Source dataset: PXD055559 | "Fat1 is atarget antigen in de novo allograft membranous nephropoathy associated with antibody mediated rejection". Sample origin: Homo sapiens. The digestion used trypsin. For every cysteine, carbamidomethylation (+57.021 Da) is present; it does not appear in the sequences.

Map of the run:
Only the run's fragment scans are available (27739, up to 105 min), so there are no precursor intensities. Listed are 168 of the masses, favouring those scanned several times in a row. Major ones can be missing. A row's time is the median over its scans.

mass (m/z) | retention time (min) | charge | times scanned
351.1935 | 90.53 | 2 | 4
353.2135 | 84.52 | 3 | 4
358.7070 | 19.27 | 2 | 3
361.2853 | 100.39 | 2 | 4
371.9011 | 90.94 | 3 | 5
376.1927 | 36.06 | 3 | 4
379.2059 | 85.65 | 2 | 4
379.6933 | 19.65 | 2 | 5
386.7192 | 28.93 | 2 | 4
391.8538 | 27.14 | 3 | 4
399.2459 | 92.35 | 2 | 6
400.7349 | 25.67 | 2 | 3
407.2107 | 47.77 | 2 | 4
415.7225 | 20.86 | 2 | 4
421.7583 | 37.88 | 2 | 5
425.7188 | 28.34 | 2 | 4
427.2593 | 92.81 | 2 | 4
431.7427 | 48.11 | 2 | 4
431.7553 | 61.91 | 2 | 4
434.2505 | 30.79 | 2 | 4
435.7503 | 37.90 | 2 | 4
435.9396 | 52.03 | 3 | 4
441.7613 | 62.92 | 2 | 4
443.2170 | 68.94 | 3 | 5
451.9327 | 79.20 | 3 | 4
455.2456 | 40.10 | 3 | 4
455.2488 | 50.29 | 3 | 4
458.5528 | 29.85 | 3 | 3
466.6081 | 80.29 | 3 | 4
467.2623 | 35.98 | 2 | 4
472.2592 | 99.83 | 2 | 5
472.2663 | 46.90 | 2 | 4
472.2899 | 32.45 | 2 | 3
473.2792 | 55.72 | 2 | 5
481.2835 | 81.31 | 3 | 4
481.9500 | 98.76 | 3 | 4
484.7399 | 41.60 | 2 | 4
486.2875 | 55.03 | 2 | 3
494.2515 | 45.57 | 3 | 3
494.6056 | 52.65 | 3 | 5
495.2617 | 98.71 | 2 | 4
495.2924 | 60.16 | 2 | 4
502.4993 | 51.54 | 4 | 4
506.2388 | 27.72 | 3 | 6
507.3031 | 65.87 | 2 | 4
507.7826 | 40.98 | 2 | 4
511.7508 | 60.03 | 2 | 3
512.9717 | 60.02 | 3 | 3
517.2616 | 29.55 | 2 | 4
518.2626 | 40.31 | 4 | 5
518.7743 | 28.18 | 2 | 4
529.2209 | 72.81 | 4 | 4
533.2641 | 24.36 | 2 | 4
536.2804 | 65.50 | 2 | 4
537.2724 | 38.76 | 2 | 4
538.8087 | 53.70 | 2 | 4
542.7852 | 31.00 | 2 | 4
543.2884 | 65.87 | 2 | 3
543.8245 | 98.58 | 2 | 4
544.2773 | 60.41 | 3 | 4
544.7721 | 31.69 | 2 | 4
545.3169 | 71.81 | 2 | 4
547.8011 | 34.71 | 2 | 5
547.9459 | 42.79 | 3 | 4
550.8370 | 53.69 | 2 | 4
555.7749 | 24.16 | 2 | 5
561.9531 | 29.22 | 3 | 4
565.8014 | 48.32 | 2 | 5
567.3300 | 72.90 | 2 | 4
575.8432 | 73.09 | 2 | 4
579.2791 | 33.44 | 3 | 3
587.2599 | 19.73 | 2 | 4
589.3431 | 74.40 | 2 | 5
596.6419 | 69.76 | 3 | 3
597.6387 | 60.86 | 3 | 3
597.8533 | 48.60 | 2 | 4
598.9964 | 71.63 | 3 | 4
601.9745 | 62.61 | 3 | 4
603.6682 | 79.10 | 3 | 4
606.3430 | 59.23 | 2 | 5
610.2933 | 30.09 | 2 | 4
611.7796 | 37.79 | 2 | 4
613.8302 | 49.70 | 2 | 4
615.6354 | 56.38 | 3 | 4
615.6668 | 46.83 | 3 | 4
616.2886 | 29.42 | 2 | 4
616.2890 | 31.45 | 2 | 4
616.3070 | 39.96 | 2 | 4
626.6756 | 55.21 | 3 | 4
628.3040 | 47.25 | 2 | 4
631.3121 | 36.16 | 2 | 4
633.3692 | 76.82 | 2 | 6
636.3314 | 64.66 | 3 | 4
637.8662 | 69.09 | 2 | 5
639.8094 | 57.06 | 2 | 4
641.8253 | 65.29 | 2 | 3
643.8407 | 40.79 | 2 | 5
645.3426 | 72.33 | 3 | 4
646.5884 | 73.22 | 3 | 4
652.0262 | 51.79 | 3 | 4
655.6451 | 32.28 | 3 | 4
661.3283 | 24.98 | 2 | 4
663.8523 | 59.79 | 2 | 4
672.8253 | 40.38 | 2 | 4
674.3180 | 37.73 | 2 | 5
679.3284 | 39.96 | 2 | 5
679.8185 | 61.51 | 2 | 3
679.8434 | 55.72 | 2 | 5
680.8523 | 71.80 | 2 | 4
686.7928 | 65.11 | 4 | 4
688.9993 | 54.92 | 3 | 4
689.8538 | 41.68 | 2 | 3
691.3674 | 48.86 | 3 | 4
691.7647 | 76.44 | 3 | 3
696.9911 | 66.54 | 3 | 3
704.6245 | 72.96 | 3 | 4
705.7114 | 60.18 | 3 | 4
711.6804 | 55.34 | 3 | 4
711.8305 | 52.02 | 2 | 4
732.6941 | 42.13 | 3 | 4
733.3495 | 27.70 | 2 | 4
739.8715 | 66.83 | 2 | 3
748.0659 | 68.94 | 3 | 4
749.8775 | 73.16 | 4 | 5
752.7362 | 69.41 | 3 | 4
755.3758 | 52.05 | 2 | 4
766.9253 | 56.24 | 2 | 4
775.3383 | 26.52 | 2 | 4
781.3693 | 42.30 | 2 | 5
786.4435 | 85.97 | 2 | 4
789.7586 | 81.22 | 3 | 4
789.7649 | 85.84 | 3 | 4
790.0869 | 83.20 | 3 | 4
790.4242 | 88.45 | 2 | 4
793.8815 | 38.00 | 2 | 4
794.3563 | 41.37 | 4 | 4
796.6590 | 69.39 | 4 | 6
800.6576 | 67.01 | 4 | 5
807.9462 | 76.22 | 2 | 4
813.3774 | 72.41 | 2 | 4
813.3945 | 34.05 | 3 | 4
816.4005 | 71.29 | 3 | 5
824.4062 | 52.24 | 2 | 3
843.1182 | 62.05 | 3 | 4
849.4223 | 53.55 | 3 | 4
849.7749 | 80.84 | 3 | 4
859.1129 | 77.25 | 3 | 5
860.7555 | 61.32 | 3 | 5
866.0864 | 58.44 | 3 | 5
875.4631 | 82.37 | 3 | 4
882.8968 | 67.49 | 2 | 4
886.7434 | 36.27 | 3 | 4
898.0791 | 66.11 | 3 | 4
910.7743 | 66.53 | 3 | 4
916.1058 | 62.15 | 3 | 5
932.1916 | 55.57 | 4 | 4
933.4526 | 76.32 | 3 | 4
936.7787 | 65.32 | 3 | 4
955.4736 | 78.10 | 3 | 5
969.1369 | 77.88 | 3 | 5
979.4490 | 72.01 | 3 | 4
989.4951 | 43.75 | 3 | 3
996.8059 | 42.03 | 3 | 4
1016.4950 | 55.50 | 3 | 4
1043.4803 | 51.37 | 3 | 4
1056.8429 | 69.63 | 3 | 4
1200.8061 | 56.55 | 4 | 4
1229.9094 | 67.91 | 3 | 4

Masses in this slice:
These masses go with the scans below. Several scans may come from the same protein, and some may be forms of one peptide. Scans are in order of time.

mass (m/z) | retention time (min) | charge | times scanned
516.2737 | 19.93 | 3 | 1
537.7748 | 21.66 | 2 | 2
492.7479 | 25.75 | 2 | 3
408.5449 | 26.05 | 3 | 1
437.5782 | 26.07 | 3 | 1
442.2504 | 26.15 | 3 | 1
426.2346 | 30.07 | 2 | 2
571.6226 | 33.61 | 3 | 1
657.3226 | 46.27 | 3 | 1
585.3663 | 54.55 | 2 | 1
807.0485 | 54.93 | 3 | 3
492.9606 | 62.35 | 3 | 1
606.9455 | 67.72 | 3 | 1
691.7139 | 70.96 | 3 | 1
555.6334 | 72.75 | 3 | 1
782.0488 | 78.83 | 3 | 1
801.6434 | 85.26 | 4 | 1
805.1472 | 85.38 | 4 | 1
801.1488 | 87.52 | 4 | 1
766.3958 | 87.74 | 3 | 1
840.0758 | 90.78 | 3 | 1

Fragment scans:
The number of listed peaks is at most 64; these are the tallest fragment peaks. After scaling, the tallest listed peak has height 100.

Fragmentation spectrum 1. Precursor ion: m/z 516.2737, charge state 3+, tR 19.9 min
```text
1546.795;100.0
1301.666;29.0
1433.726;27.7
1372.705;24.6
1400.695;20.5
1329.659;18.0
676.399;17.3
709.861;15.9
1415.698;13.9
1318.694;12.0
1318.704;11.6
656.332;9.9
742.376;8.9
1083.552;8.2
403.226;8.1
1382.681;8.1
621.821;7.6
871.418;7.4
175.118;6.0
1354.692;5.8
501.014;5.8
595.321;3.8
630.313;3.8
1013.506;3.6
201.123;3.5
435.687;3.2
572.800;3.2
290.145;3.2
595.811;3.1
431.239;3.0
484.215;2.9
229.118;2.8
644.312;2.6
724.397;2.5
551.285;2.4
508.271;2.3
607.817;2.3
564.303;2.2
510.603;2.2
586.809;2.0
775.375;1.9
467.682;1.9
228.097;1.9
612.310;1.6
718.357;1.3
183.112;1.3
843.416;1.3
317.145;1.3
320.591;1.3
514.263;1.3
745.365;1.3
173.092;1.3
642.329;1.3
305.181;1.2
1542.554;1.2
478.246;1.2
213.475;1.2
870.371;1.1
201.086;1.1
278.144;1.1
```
Assigned peaks: 305.18 (y3), 676.40 (y7), 403.23 (y8^2+), 595.32 (y11^2+), 1318.69 (y12), 1433.73 (y13), 229.12 (b2), 742.38 (b6), 871.42 (b7), 621.82 (b11^2+), 1329.66 (b12), 1400.70 (b13), 586.81 (y11-NH3^2+), 1301.67 (y12-NH3), 1415.70 (y13-H2O), 656.33 (b12-H2O^2+), 1382.68 (b13-H2O), 201.12 (a2), 843.42 (a7), 1372.71 (a13), 510.60 (precursor-NH3^3+), 317.15 (int(ASSA)), 514.26 (int(DELR))
Best candidate: LDELRDEGK[+28.0313]ASSAK
Chance of being right: 0.85
Alternatives: none of these (confidence 0.15)
Source protein: Albumin (ALB, P02768)

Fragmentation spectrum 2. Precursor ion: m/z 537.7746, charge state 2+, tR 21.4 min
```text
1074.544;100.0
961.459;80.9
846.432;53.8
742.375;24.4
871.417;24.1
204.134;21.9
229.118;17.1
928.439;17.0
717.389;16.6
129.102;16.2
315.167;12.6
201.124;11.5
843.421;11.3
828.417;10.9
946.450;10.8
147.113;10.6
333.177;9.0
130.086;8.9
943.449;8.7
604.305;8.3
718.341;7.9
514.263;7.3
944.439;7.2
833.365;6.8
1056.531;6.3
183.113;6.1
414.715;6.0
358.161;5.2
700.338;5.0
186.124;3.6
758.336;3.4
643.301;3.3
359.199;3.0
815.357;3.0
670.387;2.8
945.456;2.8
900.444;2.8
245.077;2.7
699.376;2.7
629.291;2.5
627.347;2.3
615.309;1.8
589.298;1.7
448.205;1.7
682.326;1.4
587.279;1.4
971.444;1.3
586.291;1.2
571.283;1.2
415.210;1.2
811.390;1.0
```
Compared with scan 1, this peptide measures about 472.26 Da lighter. The peaks in common include that scan's b2, b6 and b7. Shifted by that mass: scan 1's b13 to 928.44 (b8 here), y7 to 204.13 (y2 here), y12 to 846.43 (y7 here), y13 to 961.46 (y8 here).
Assigned peaks: 147.11 (y1), 204.13 (y2), 333.18 (y3), 448.21 (y4), 604.31 (y5), 717.39 (y6), 359.20 (y6^2+), 846.43 (y7), 961.46 (y8), 229.12 (b2), 358.16 (b3), 627.35 (b5), 742.38 (b6), 871.42 (b7), 928.44 (b8), 129.10 (y1-H2O), 130.09 (y1-NH3), 186.12 (y2-H2O), 315.17 (y3-H2O), 586.29 (y5-H2O), 587.28 (y5-NH3), 699.38 (y6-H2O), 828.42 (y7-H2O), 414.72 (y7-H2O^2+), 415.21 (y7-NH3^2+), 943.45 (y8-H2O), 944.44 (y8-NH3), 201.12 (a2), 843.42 (a7), 900.44 (a8), 1074.54 (precursor), 245.08 (int(DE)), 514.26 (int(DELR))
Best candidate: LDELRDEGK
Chance of being right: 0.99
Source protein: Albumin (ALB, P02768)

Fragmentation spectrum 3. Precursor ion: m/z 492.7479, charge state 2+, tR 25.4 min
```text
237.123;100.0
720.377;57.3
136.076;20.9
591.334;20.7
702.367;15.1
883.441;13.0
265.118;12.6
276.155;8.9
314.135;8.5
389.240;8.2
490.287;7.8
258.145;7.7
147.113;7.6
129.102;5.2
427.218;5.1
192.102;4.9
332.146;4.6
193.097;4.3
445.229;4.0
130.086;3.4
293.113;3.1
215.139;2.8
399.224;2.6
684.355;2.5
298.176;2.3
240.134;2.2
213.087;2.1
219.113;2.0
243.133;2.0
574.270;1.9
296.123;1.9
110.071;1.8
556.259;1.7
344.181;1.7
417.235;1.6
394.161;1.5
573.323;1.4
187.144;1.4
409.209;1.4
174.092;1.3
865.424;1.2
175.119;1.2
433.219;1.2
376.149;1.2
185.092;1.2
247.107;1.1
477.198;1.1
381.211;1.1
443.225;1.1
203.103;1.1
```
Assigned peaks: 147.11 (y1), 276.16 (y2), 389.24 (y3), 490.29 (y4), 591.33 (y5), 720.38 (y6), 883.44 (y7), 265.12 (b2), 394.16 (b3), 129.10 (y1-H2O), 130.09 (y1-NH3), 258.15 (y2-H2O), 573.32 (y5-H2O), 702.37 (y6-H2O), 865.42 (y7-H2O), 433.22 (y7-H2O^2+), 247.11 (b2-H2O), 376.15 (b3-H2O), 477.20 (b4-H2O), 237.12 (a2), 185.09 (int(TT-H2O)), 187.14 (int(TL-CO)), 203.10 (int(TT)), 215.14 (int(TL)), 243.13 (int(LE)), 293.11 (int(YE)), 314.14 (int(ETT-H2O)), 332.15 (int(ETT)), 344.18 (int(TLE)), 445.23 (int(ETTL)), 136.08 (imm Y)
Best candidate: TYETTLEK
Chance of being right: 0.99
Source protein: Albumin (ALB, P02768)

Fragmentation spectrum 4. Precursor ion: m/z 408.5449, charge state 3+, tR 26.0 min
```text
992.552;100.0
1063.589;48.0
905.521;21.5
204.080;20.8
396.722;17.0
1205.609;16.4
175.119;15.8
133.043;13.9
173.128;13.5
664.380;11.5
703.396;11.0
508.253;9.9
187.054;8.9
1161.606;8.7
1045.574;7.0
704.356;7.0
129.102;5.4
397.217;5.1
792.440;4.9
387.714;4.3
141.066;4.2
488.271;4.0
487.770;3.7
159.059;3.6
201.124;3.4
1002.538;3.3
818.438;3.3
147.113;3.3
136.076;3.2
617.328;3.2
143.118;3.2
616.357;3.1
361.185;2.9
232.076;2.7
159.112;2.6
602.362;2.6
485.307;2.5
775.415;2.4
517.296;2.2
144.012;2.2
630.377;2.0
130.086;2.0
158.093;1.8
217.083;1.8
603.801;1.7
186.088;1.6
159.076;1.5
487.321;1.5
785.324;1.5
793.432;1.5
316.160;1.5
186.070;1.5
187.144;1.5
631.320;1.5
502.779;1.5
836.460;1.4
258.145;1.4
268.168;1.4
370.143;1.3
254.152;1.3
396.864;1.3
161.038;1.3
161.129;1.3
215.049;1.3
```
Assigned peaks: 175.12 (y1), 361.19 (y3), 508.25 (y4), 664.38 (y5), 792.44 (y6), 396.72 (y6^2+), 905.52 (y7), 992.55 (y8), 1063.59 (y9), 232.08 (b2), 158.09 (y1-NH3), 775.42 (y6-NH3), 387.71 (y6-H2O^2+), 487.77 (y8-H2O^2+), 488.27 (y8-NH3^2+), 1045.57 (y9-H2O), 133.04 (a1), 204.08 (a2), 141.07 (int(AS-H2O)), 159.08 (int(AS)), 173.13 (int(SL-CO)), 201.12 (int(SL)), 485.31 (int(SLQK[+28.0313]))
Best candidate: CASLQK[+28.0313]FGER
Chance of being right: 0.45
Alternatives: CASIQK[+28.0313]FGER (confidence 0.45)
The sequence fits with Ile and with Leu.
Source protein: Albumin (ALB, P02768)

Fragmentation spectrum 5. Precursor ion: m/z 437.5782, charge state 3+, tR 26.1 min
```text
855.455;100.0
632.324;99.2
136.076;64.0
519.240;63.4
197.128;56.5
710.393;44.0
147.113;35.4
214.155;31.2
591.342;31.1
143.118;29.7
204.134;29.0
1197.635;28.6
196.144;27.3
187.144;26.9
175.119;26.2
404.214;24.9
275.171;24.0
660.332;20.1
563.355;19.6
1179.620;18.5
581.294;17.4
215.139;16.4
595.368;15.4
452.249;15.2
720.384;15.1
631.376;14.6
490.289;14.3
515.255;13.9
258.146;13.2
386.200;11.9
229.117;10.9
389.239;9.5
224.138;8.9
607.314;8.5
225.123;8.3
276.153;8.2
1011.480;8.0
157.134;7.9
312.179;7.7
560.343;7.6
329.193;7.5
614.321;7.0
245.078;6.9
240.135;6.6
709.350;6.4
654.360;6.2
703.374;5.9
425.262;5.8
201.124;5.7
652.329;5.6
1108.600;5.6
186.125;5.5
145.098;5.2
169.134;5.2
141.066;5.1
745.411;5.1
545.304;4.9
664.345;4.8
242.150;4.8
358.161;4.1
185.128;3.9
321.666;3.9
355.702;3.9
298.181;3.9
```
Compared with scan 3, the neutral mass is about 326.23 Da heavier. Shared peaks include that scan's y1, y2, y3 and y4. Shifted by that mass: scan 3's b2 to 591.34 (b5 here), b3 to 720.38 (b6 here).
Assigned peaks: 147.11 (y1), 276.15 (y2), 389.24 (y3), 490.29 (y4), 1197.64 (y10), 185.13 (b2), 591.34 (b5), 720.38 (b6), 258.15 (y2-H2O), 1108.60 (y9-H2O), 1179.62 (y10-H2O), 703.37 (b6-NH3), 157.13 (a2), 563.36 (a5), 136.08 (imm Y)
Best candidate: LAK[+14.0157]TYETTLEK
Chance of being right: 0.75
Alternatives: LAKTYE[+14.0157]TTLEK (confidence 0.05); none of these (confidence 0.20)
Same sequence; the site is what is uncertain.
Source protein: Albumin (ALB, P02768)

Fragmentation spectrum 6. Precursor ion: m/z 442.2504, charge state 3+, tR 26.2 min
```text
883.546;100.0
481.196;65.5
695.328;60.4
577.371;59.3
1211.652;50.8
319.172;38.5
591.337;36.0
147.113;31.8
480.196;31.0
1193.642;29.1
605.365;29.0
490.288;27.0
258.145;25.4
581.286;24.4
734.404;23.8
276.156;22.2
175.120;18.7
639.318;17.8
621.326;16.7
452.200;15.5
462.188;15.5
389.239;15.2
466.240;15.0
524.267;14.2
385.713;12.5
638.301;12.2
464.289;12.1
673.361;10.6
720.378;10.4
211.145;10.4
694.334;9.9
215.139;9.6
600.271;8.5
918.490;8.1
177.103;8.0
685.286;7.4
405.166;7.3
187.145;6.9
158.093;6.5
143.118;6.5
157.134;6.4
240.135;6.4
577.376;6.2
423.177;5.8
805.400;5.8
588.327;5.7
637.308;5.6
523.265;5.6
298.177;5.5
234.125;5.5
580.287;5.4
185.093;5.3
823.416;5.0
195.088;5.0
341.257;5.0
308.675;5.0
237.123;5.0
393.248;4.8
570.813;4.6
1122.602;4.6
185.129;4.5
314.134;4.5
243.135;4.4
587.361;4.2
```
Against scan 3, this peptide measures about 340.25 Da heavier. Recurring here: that scan's y1, y2, y3, y4, y5 and y6. Moved by the same mass: scan 3's b2 to 605.37 (b5 here), b3 to 734.40 (b6 here).
Assigned peaks: 147.11 (y1), 276.16 (y2), 389.24 (y3), 490.29 (y4), 591.34 (y5), 720.38 (y6), 570.81 (y9^2+), 1211.65 (y10), 185.13 (b2), 341.26 (b3), 605.37 (b5), 734.40 (b6), 258.15 (y2-H2O), 1122.60 (y9-H2O), 1193.64 (y10-H2O), 587.36 (b5-H2O), 918.49 (b8-H2O), 157.13 (a2), 577.37 (a5)
Best candidate: LAK[+28.0313]TYETTLEK
Chance of being right: 0.90
Source protein: Albumin (ALB, P02768)

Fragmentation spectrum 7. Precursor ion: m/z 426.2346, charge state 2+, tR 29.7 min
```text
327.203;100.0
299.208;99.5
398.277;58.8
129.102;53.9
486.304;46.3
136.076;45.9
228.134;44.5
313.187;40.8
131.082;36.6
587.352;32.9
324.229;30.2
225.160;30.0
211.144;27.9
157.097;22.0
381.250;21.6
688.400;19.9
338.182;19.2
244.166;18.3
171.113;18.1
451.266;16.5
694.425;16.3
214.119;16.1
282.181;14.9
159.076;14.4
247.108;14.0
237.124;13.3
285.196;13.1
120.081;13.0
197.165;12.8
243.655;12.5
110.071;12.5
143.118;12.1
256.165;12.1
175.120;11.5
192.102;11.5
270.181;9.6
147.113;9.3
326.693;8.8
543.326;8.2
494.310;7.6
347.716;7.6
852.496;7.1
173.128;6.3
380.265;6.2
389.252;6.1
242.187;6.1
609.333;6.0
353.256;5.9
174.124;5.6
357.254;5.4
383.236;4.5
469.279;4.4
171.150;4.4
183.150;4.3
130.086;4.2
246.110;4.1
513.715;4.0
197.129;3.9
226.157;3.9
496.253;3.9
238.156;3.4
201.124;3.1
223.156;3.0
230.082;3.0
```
Assigned peaks: 175.12 (y1), 389.25 (y3), 486.30 (y4), 243.66 (y4^2+), 587.35 (y5), 688.40 (y6), 469.28 (y4-NH3), 247.11 (b2-H2O), 237.12 (a2), 136.08 (imm Y)
Best candidate: YTTPLTR
Chance of being right: 0.85
Alternatives: none of these (confidence 0.15)
Source protein: Amine oxidase [copper-containing] 3 (AOC3, Q16853)
Another precursor seems to contribute: SASLHLPK (2+, m/z 426.75): 147.11 (y1), 159.08 (b2), 244.17 (y2), 246.11 (b3), 494.31 (y4), 496.25 (b5), 609.33 (b6), 694.43 (y6)

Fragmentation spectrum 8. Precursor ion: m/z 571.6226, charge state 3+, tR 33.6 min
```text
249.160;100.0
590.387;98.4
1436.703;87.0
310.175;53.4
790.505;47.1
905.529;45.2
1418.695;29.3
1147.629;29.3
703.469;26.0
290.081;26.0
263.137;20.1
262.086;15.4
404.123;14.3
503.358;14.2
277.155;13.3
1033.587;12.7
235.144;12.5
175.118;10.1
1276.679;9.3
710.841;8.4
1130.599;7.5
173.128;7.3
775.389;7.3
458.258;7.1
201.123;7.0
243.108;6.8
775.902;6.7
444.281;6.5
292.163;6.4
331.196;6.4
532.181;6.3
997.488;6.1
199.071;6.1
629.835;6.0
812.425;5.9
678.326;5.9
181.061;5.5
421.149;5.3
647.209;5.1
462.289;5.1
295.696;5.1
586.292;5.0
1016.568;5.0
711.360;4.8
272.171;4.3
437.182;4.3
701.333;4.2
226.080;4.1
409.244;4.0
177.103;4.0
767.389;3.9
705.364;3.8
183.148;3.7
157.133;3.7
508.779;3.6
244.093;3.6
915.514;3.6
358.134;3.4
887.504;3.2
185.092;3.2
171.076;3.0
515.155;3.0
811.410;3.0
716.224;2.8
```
Assigned peaks: 503.36 (y4), 590.39 (y5), 295.70 (y5^2+), 703.47 (y6), 790.51 (y7), 905.53 (y8), 1033.59 (y9), 1147.63 (y10), 1276.68 (y11), 1436.70 (y12), 775.39 (y13^2+), 277.16 (b2), 437.18 (b3), 887.50 (y8-H2O), 1016.57 (y9-NH3), 508.78 (y9-NH3^2+), 1130.60 (y10-NH3), 629.84 (y11-H2O^2+), 1418.70 (y12-H2O), 249.16 (a2), 173.13 (int(SI-CO)), 201.12 (int(SI)), 226.08 (int(EN-H2O)), 243.11 (int(NQ)), 244.09 (int(EN)), 262.09 (int(CE-CO)), 290.08 (int(CE)), 331.20 (int(SSK[+28.0313])), 358.13 (int(NQD)), 404.12 (int(CEN)), 444.28 (int(ISSK[+28.0313])), 532.18 (int(CENQ))
Best candidate: YICENQDSISSK[+28.0313]LK
Chance of being right: 0.75
Alternatives: YICENQDSISSKLK[+28.0313] (confidence 0.10); none of these (confidence 0.15)
Same sequence; the site is what is uncertain.
Source protein: Albumin (ALB, P02768)

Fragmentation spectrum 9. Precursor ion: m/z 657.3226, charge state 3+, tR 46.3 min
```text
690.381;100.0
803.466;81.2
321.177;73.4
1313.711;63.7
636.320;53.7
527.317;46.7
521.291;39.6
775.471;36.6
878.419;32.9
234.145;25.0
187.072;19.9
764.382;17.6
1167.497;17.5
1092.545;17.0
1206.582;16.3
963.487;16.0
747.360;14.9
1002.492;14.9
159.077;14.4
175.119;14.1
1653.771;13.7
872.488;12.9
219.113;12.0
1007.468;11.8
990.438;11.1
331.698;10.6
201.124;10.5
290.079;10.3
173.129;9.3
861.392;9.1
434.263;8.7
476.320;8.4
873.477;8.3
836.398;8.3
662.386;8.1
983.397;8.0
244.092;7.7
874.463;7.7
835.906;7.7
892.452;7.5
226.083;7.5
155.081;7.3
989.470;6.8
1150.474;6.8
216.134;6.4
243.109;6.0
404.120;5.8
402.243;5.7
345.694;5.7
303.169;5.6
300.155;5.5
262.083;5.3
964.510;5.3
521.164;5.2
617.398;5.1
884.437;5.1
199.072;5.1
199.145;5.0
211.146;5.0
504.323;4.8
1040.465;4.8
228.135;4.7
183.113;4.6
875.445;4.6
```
Assigned peaks: 234.15 (y2), 321.18 (y3), 434.26 (y4), 521.29 (y5), 636.32 (y6), 764.38 (y7), 878.42 (y8), 1007.47 (y9), 1167.50 (y10), 835.91 (y14^2+), 892.45 (y15^2+), 187.07 (b2), 300.16 (b3), 527.32 (b5), 690.38 (b6), 345.69 (b6^2+), 803.47 (b7), 402.24 (b7^2+), 963.49 (b8), 1092.55 (b9), 1206.58 (b10), 216.13 (y2-H2O), 303.17 (y3-H2O), 747.36 (y7-NH3), 861.39 (y8-NH3), 989.47 (y9-H2O), 990.44 (y9-NH3), 1150.47 (y10-NH3), 1653.77 (y14-NH3), 159.08 (a2), 662.39 (a6), 775.47 (a7), 173.13 (int(SI-CO)), 183.11 (int(SI-H2O)), 201.12 (int(SI)), 226.08 (int(EN-H2O)), 243.11 (int(NQ)), 244.09 (int(EN)), 262.08 (int(CE-CO)), 290.08 (int(CE))
Best candidate: ADLAK[+28.0313]YICENQDSISSK
Chance of being right: 0.85
Alternatives: none of these (confidence 0.15)
Source protein: Albumin (ALB, P02768)

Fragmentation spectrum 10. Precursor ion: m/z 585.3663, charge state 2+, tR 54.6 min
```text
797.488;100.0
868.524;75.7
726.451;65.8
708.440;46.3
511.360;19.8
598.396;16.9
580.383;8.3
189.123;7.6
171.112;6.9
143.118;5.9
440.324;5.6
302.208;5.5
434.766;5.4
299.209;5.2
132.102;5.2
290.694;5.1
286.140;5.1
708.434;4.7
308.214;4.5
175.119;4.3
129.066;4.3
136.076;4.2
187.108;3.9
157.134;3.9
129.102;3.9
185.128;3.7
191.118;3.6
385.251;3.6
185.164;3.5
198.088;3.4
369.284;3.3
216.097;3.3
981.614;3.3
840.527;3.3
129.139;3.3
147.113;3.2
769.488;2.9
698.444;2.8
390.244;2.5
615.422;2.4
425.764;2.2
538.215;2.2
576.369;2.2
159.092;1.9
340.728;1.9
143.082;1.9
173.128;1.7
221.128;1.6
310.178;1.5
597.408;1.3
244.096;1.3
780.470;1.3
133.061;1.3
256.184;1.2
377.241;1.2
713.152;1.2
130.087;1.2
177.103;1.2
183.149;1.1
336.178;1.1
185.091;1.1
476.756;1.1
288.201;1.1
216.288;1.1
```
Assigned peaks: 132.10 (y1), 189.12 (y2), 302.21 (y3), 369.28 (b3), 440.32 (b4), 511.36 (b5), 598.40 (b6), 726.45 (b7), 797.49 (b8), 868.52 (b9), 434.77 (b9^2+), 981.61 (b10), 171.11 (y2-H2O), 580.38 (b6-H2O), 290.69 (b6-H2O^2+), 708.44 (b7-H2O), 390.24 (b8-H2O^2+), 425.76 (b9-H2O^2+), 129.14 (a1), 769.49 (a8), 840.53 (a9), 143.08 (int(AA)), 157.13 (int(AL-CO)), 185.13 (int(AL)), 198.09 (int(SQ-H2O)), 216.10 (int(SQ))
Best candidate: K[+28.0313]LVAASQAALGL
Chance of being right: 0.80
Alternatives: [+28.0313]-KLVAASQAALGL (confidence 0.10); none of these (confidence 0.10)
Same sequence; the site is what is uncertain.
Source protein: Albumin (ALB, P02768)

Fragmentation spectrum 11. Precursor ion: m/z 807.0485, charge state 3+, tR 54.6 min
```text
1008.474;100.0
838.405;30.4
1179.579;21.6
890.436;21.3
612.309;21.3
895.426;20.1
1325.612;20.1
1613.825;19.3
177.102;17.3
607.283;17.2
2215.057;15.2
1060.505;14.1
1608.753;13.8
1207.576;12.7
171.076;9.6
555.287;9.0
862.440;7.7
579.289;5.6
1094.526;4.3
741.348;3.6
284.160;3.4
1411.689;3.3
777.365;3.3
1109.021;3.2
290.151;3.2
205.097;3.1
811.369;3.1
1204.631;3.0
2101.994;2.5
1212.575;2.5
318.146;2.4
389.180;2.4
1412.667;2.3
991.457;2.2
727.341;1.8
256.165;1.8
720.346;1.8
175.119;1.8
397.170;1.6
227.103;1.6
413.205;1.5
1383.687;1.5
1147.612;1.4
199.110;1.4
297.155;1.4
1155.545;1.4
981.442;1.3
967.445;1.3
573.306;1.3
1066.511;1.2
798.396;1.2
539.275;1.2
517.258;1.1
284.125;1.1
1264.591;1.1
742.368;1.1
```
Assigned peaks: 175.12 (y1), 555.29 (y5), 612.31 (y6), 741.35 (y7), 838.41 (y8), 895.43 (y9), 1008.47 (y10), 1155.55 (y11), 1212.58 (y12), 1325.61 (y13), 1608.75 (y16), 2101.99 (y21), 2215.06 (y22), 205.10 (b2), 318.15 (b3), 811.37 (b8), 981.44 (b10), 1094.53 (b11), 1207.58 (b12), 1264.59 (b13), 991.46 (y10-NH3), 177.10 (a2), 290.15 (a3), 1179.58 (a12), 171.08 (int(P[+15.9949]G)), 199.11 (int(PE-CO)), 227.10 (int(PE)), 284.13 (int(GPE)), 284.16 (int(P[+15.9949]GL)), 397.17 (int(P[+15.9949]GPE)), 413.21 (int(P[+15.9949]GLE)), 607.28 (int(P[+15.9949]GLEGH))
Best candidate: GFP[+15.9949]GLEGHP[+15.9949]GLP[+15.9949]GFP[+15.9949]GPEGP[+15.9949]P[+15.9949]GPR
Chance of being right: 0.35
Alternatives: GFP[+15.9949]GLEGHP[+15.9949]GLP[+15.9949]GFP[+15.9949]GPEGPP[+15.9949]GP[+15.9949]R (confidence 0.35); none of these (confidence 0.30)
Same sequence; the site is what is uncertain.
Source protein: Collagen alpha-5(IV) chain (COL4A5, P29400), if the peptide is right

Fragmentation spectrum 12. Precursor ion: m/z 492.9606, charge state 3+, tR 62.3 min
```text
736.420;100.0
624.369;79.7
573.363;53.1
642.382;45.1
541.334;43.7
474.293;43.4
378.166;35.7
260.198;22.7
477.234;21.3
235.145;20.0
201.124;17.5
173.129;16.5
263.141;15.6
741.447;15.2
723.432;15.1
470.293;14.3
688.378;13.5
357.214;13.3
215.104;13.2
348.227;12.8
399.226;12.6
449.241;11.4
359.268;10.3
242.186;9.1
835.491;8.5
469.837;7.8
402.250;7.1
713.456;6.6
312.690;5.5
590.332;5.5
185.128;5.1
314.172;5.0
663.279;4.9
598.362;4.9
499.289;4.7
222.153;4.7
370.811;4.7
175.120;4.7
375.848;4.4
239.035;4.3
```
Assigned peaks: 260.20 (y2), 359.27 (y3), 474.29 (y4), 573.36 (y5), 736.42 (y6), 835.49 (y7), 242.19 (b2), 357.21 (b3), 470.29 (b4), 541.33 (b5), 642.38 (b6), 741.45 (b7), 624.37 (b6-H2O), 312.69 (b6-H2O^2+), 723.43 (b7-H2O), 713.46 (a7), 173.13 (int(TV-CO)), 185.13 (int(LA)), 201.12 (int(TV)), 215.10 (int(VD)), 235.15 (int(VY-CO)), 263.14 (int(VY)), 314.17 (int(VDV)), 378.17 (int(YVD)), 477.23 (int(VYVD))
Best candidate: VK[+14.0157]DLATVYVDVLK
Chance of being right: 0.85
Alternatives: none of these (confidence 0.15)
Source protein: Apolipoprotein A-I (APOA1, P02647)

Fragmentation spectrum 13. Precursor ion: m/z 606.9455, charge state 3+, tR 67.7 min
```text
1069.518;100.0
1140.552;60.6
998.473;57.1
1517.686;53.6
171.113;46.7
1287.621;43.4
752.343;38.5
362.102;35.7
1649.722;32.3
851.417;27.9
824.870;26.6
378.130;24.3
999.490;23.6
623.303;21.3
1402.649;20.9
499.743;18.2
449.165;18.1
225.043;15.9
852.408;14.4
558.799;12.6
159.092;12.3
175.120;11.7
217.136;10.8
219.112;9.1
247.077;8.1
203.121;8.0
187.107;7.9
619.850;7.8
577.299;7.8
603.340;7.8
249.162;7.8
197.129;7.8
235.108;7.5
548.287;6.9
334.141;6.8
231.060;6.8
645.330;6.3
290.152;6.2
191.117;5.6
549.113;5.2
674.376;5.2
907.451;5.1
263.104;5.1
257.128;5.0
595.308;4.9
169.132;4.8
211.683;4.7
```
Assigned peaks: 623.30 (y4), 752.34 (y5), 851.42 (y6), 998.47 (y7), 499.74 (y7^2+), 1069.52 (y8), 1140.55 (y9), 1287.62 (y10), 1402.65 (y11), 1517.69 (y12), 824.87 (y13^2+), 171.11 (b2), 449.17 (y3-H2O), 191.12 (int(FA-CO)), 219.11 (int(FA)), 231.06 (int(DD)), 235.11 (int(DF-CO)), 247.08 (int(MD)), 263.10 (int(DF)), 290.15 (int(FAA)), 334.14 (int(DFA)), 362.10 (int(MDD)), 378.13 (int(DDF))
Best candidate: AVMDDFAAFVEK[+28.0313]CCK
Chance of being right: 0.85
Alternatives: AVMDDFAAFVEKCCK[+28.0313] (confidence 0.05)
Same sequence; the site is what is uncertain.
Source protein: Albumin (ALB, P02768)

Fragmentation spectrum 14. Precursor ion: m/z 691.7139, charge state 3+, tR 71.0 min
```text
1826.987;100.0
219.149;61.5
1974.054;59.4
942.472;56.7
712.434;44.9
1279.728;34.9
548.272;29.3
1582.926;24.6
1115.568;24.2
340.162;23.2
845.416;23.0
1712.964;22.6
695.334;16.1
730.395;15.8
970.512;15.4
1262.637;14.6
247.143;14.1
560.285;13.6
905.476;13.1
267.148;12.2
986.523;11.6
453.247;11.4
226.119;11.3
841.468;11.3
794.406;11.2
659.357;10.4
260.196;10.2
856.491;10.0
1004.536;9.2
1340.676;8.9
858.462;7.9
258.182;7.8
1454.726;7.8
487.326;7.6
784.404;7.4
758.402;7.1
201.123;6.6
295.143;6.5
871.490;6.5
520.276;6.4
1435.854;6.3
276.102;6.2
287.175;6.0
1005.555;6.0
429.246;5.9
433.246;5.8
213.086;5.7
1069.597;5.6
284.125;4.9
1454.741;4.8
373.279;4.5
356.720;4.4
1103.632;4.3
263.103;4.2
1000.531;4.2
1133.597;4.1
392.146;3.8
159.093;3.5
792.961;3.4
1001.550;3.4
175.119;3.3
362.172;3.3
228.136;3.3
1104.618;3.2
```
Assigned peaks: 260.20 (y2), 373.28 (y3), 487.33 (y4), 712.43 (y6), 356.72 (y6^2+), 841.47 (y7), 970.51 (y8), 1069.60 (y9), 1279.73 (y11), 1435.85 (y12), 1582.93 (y13), 856.49 (y14^2+), 1826.99 (y15), 1974.05 (y16), 247.14 (b2), 362.17 (b3), 794.41 (b6), 1004.54 (b8), 1103.63 (b9), 905.48 (y15-NH3^2+), 986.52 (b8-H2O), 219.15 (a2), 226.12 (int(PQ)), 228.14 (int(NL)), 263.10 (int(FD)), 340.16 (int(PQN)), 392.15 (int(FDE)), 433.25 (int(EFK[+28.0313])), 453.25 (int(PQNL)), 548.27 (int(DEFK[+28.0313]))
Best candidate: VFDEFK[+28.0313]PLVEEPQNLIK
Chance of being right: 0.90
Source protein: Albumin (ALB, P02768)

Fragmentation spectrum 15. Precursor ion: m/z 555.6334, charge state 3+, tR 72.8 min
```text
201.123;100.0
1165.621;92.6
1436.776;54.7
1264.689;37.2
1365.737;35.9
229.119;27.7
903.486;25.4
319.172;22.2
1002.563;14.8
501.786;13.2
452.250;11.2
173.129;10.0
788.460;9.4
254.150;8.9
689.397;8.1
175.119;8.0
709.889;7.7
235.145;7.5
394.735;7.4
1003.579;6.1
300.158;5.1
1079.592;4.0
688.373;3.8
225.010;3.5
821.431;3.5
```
Assigned peaks: 175.12 (y1), 319.17 (y3), 689.40 (y6), 788.46 (y7), 394.74 (y7^2+), 903.49 (y8), 452.25 (y8^2+), 1002.56 (y9), 501.79 (y9^2+), 1165.62 (y10), 1264.69 (y11), 1365.74 (y12), 1436.78 (y13), 229.12 (b2), 300.16 (b3), 709.89 (y13-H2O^2+), 201.12 (a2)
Best candidate: DLATVYVDVLK[+14.0157]DSGR
Chance of being right: 0.75
Alternatives: DLATVYVDVLKD[+14.0157]SGR (confidence 0.10)
Same sequence; the site is what is uncertain.
Source protein: Apolipoprotein A-I (APOA1, P02647)

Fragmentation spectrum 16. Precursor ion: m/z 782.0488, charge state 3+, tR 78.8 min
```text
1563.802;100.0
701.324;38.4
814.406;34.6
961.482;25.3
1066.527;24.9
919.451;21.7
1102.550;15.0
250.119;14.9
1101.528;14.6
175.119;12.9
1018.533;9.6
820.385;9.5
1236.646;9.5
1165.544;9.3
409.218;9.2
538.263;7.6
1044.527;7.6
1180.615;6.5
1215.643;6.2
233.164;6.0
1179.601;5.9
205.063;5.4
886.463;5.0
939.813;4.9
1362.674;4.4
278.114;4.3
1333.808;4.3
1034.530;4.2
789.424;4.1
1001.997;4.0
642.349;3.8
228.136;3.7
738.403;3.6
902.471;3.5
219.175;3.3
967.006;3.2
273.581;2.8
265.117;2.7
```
Assigned peaks: 175.12 (y1), 409.22 (y3), 538.26 (y4), 701.32 (y5), 814.41 (y6), 961.48 (y7), 1165.54 (y9), 278.11 (b2), 820.39 (b7), 919.45 (b8), 1066.53 (b9), 1179.60 (b10), 1236.65 (b11), 250.12 (a2), 205.06 (int(GM[+15.9949]))
Best candidate: NYAE[+14.0157]AK[+14.0157]DVFLGM[+15.9949]FLYEYAR
Chance of being right: 0.45
Alternatives: NYAEAK[+14.0157]D[+14.0157]VFLGM[+15.9949]FLYEYAR (confidence 0.35); NYAE[+14.0157]AKD[+14.0157]VFLGM[+15.9949]FLYEYAR (confidence 0.05); none of these (confidence 0.15)
Same sequence; the site is what is uncertain.
Source protein: Albumin (ALB, P02768)

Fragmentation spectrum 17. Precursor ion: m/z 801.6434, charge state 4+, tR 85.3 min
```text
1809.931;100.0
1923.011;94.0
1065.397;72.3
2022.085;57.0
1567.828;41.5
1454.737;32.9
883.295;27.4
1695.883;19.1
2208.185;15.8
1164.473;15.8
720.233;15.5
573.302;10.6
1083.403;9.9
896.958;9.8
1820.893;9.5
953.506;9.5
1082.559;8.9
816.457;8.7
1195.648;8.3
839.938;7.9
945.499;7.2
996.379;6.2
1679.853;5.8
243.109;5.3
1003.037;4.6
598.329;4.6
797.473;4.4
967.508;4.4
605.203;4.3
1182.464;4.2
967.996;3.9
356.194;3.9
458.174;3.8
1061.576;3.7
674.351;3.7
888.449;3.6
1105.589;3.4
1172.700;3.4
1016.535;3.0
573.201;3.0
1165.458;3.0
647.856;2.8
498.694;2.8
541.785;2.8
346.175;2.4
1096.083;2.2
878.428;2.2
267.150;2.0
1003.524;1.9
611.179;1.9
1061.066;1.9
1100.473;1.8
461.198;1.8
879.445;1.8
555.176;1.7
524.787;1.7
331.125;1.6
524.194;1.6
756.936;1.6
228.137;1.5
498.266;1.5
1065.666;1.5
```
Assigned peaks: 573.30 (y5), 674.35 (y6), 816.46 (y7), 945.50 (y8), 1082.56 (y9), 541.79 (y9^2+), 1195.65 (y10), 598.33 (y10^2+), 647.86 (y11^2+), 1454.74 (y12), 1567.83 (y13), 1695.88 (y14), 1809.93 (y15), 1923.01 (y16), 2022.09 (y17), 1061.07 (y18^2+), 2208.19 (y19), 605.20 (b5), 720.23 (b6), 883.30 (b7), 996.38 (b8), 1083.40 (b9), 1182.46 (b10), 839.94 (y14-NH3^2+), 896.96 (y15-NH3^2+), 953.51 (y16-NH3^2+), 1003.04 (y17-NH3^2+), 1096.08 (y19-NH3^2+), 1065.40 (b9-H2O), 1164.47 (b10-H2O), 243.11 (int(NQ)), 356.19 (int(LNQ)), 458.17 (int(PCAE)), 573.20 (int(PCAED)), 1061.58 (y18^2+ isotope)
Best candidate: M[+15.9949]PCAEDYLSVVLNQLCVLHEK[+14.0157]TPVSDR
Chance of being right: 0.70
Alternatives: MP[+15.9949]CAEDYLSVVLNQLCVLHEK[+14.0157]TPVSDR (confidence 0.20)
Same sequence; the site is what is uncertain.
Source protein: Albumin (ALB, P02768)

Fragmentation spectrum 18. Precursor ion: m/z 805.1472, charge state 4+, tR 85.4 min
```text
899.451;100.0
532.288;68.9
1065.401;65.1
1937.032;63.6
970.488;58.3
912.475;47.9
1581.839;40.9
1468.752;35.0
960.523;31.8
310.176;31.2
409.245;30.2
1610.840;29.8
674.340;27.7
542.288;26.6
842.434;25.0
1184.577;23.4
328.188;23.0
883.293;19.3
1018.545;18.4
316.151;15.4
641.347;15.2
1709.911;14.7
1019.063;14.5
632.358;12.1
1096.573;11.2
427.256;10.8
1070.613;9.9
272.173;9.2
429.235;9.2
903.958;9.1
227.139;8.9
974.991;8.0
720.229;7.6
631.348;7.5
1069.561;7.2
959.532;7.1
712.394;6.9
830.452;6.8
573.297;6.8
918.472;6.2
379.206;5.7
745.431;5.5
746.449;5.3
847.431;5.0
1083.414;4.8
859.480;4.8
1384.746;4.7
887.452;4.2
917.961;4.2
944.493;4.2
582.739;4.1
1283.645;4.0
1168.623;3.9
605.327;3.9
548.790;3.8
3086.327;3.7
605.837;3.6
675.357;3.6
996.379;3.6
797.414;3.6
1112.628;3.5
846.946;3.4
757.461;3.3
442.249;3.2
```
Assigned peaks: 573.30 (y5), 674.34 (y6), 1096.57 (y9), 548.79 (y9^2+), 605.33 (y10^2+), 1468.75 (y12), 1581.84 (y13), 1709.91 (y14), 912.48 (y15^2+), 1937.03 (y16), 1018.55 (y17^2+), 712.39 (y18^3+), 720.23 (b6), 883.29 (b7), 996.38 (b8), 1083.41 (b9), 846.95 (y14-NH3^2+), 903.96 (y15-NH3^2+), 1065.40 (b9-H2O)
Best candidate: M[+15.9949]PCAEDYLSVVLNQLCVLHE[+14.0157]K[+14.0157]TPVSDR
Chance of being right: 0.65
Alternatives: MP[+15.9949]CAEDYLSVVLNQLCVLHE[+14.0157]K[+14.0157]TPVSDR (confidence 0.20)
Same sequence; the site is what is uncertain.
Source protein: Albumin (ALB, P02768)

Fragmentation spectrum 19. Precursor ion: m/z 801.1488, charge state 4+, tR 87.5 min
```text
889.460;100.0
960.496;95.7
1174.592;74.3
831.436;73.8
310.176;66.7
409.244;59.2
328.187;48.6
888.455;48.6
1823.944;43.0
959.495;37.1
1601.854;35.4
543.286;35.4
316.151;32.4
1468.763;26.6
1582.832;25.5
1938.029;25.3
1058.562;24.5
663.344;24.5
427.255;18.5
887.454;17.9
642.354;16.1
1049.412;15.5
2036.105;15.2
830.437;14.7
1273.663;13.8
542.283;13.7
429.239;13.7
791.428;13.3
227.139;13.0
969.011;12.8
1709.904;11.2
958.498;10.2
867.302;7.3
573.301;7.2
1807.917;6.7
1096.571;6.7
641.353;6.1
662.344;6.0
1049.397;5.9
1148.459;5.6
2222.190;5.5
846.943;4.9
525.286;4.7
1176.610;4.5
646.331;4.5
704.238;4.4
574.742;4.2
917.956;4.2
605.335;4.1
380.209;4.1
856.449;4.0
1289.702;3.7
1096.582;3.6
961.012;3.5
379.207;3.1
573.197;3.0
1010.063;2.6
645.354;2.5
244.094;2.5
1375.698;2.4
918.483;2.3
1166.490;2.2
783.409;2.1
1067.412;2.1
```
Assigned peaks: 573.30 (y5), 1096.57 (y9), 605.34 (y10^2+), 1468.76 (y12), 791.43 (y13^2+), 1709.90 (y14), 1823.94 (y15), 969.01 (y16^2+), 2036.11 (y17), 2222.19 (y19), 704.24 (b6), 867.30 (b7), 1067.41 (b9), 1166.49 (b10), 846.94 (y14-NH3^2+), 960.50 (y16-NH3^2+), 1049.41 (b9-H2O), 573.20 (int(PCAED))
Best candidate: MPCAEDYLSVVLNQLCVLHE[+14.0157]K[+14.0157]TPVSDR
Chance of being right: 0.85
Alternatives: none of these (confidence 0.15)
Source protein: Albumin (ALB, P02768)

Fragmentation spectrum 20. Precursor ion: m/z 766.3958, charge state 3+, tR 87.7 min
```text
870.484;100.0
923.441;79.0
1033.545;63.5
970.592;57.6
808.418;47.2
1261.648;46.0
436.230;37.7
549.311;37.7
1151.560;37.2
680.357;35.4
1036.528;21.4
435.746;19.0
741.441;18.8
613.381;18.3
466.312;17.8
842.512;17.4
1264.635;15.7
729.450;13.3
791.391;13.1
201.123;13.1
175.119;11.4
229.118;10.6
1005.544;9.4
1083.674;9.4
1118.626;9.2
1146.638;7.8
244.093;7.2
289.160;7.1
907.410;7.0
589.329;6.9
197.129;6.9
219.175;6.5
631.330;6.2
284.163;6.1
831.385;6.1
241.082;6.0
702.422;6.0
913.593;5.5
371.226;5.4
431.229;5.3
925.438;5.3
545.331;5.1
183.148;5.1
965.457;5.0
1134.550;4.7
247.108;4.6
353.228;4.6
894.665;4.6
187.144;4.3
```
Assigned peaks: 175.12 (y1), 289.16 (y2), 436.23 (y3), 549.31 (y4), 680.36 (y5), 808.42 (y6), 923.44 (y7), 1036.53 (y8), 1151.56 (y9), 1264.64 (y10), 353.23 (b3), 466.31 (b4), 613.38 (b5), 741.44 (b6), 371.23 (b6^2+), 870.48 (b7), 435.75 (b7^2+), 1033.55 (b8), 1146.64 (b9), 1261.65 (b10), 631.33 (b10^2+), 791.39 (y6-NH3), 197.13 (int(PV)), 201.12 (int(LD-CO)), 229.12 (int(LD)), 244.09 (int(DQ))
Best candidate: RPVLFQEYLDIDQMIFNR
Chance of being right: 0.99
Source protein: Amine oxidase [copper-containing] 3 (AOC3, Q16853)

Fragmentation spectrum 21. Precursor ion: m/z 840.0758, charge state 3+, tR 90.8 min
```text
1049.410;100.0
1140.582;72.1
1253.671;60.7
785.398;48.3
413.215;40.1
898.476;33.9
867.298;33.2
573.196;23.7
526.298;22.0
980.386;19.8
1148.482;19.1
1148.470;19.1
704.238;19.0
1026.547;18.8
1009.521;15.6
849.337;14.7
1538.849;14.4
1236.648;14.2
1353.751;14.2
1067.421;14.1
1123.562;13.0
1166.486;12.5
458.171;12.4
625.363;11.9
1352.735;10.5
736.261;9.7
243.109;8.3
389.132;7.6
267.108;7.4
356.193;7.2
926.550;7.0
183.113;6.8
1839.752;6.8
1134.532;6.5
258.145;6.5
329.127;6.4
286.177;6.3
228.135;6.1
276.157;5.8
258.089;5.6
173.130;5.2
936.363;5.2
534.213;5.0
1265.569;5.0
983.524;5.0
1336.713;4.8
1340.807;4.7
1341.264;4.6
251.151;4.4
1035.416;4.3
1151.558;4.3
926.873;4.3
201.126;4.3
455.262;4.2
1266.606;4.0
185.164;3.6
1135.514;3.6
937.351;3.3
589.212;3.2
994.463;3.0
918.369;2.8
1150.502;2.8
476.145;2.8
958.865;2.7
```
Relative to scan 19, this peptide measures about 683.36 Da lighter. The peaks in common include that scan's b6, b7, b9 and b10. Shifted by that mass: scan 19's y9 to 413.22 (y3 here), y12 to 785.40 (y6 here), y14 to 1026.55 (y8 here), y15 to 1140.58 (y9 here), y17 to 1352.74 (y11 here).
Assigned peaks: 276.16 (y2), 413.22 (y3), 526.30 (y4), 625.36 (y5), 785.40 (y6), 898.48 (y7), 1026.55 (y8), 1140.58 (y9), 1253.67 (y10), 1352.74 (y11), 1538.85 (y13), 389.13 (b3), 589.21 (b5), 704.24 (b6), 867.30 (b7), 980.39 (b8), 1067.42 (b9), 1166.49 (b10), 1265.57 (b11), 258.15 (y2-H2O), 1009.52 (y8-NH3), 1123.56 (y9-NH3), 1236.65 (y10-NH3), 1049.41 (b9-H2O), 1148.47 (b10-H2O), 173.13 (int(LS-CO)), 183.11 (int(LS-H2O)), 201.13 (int(LS)), 228.14 (int(LN)), 243.11 (int(NQ)), 251.15 (int(LH)), 258.09 (int(PC)), 267.11 (int(HE)), 286.18 (int(SVV)), 329.13 (int(PCA)), 356.19 (int(LNQ)), 455.26 (int(VLNQ)), 458.17 (int(PCAE)), 476.15 (int(CAED)), 573.20 (int(PCAED)), 736.26 (int(PCAEDY))
Best candidate: MPCAEDYLSVVLNQLCVLHEK
Chance of being right: 0.90
Alternatives: PMCAEDYLSVVLNQLCVLHEK (confidence 0.05)
Two adjacent residues could be the other way round.
Source protein: Albumin (ALB, P02768)

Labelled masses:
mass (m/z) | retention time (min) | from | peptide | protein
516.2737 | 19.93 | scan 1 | LDELRDEGK[+28.0313]ASSAK | ALB
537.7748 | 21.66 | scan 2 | LDELRDEGK | ALB
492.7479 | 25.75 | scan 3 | TYETTLEK | ALB
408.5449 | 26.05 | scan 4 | CASLQK[+28.0313]FGER (I or L uncertain) | ALB
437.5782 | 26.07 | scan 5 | LAK[+14.0157]TYETTLEK (site uncertain) | ALB
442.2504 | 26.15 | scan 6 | LAK[+28.0313]TYETTLEK | ALB
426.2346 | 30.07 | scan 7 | YTTPLTR | AOC3
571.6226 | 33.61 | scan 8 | YICENQDSISSK[+28.0313]LK (site uncertain) | ALB
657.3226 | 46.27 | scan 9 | ADLAK[+28.0313]YICENQDSISSK | ALB
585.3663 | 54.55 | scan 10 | K[+28.0313]LVAASQAALGL (site uncertain) | ALB
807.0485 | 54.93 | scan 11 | GFP[+15.9949]GLEGHP[+15.9949]GLP[+15.9949]GFP[+15.9949]GPEGP[+15.9949]P[+15.9949]GPR (only a guess) | COL4A5, if the peptide is right
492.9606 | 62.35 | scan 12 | VK[+14.0157]DLATVYVDVLK | APOA1
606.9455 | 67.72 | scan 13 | AVMDDFAAFVEK[+28.0313]CCK (site uncertain) | ALB
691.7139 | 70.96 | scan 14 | VFDEFK[+28.0313]PLVEEPQNLIK | ALB
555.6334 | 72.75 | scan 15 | DLATVYVDVLK[+14.0157]DSGR (site uncertain) | APOA1
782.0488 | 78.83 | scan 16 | NYAE[+14.0157]AK[+14.0157]DVFLGM[+15.9949]FLYEYAR (site uncertain) | ALB
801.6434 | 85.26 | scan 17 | M[+15.9949]PCAEDYLSVVLNQLCVLHEK[+14.0157]TPVSDR (site uncertain) | ALB
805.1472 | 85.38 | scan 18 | M[+15.9949]PCAEDYLSVVLNQLCVLHE[+14.0157]K[+14.0157]TPVSDR (site uncertain) | ALB
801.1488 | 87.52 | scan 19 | MPCAEDYLSVVLNQLCVLHE[+14.0157]K[+14.0157]TPVSDR | ALB
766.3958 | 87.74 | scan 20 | RPVLFQEYLDIDQMIFNR | AOC3
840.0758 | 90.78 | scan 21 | MPCAEDYLSVVLNQLCVLHEK | ALB

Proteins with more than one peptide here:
- Scans 1, 2, 3, 4, 5, 6, 8, 9, 10, 13, 14, 16, 17, 18, 19 and 21: 13 peptides of Albumin (ALB, P02768). These scans cover residues 206-219, 224-233, 282-300, 342-360, 373-383, 397-413, 470-496, 570-584 and 598-609 of its 609 residues.
- Scans 7 and 20: 2 peptides of Amine oxidase [copper-containing] 3 (AOC3, Q16853). These scans cover residues 169-186 and 394-400 of its 763 residues.
- Scans 12 and 15: 2 peptides of Apolipoprotein A-I (APOA1, P02647). These scans cover residues 35-51 of its 267 residues.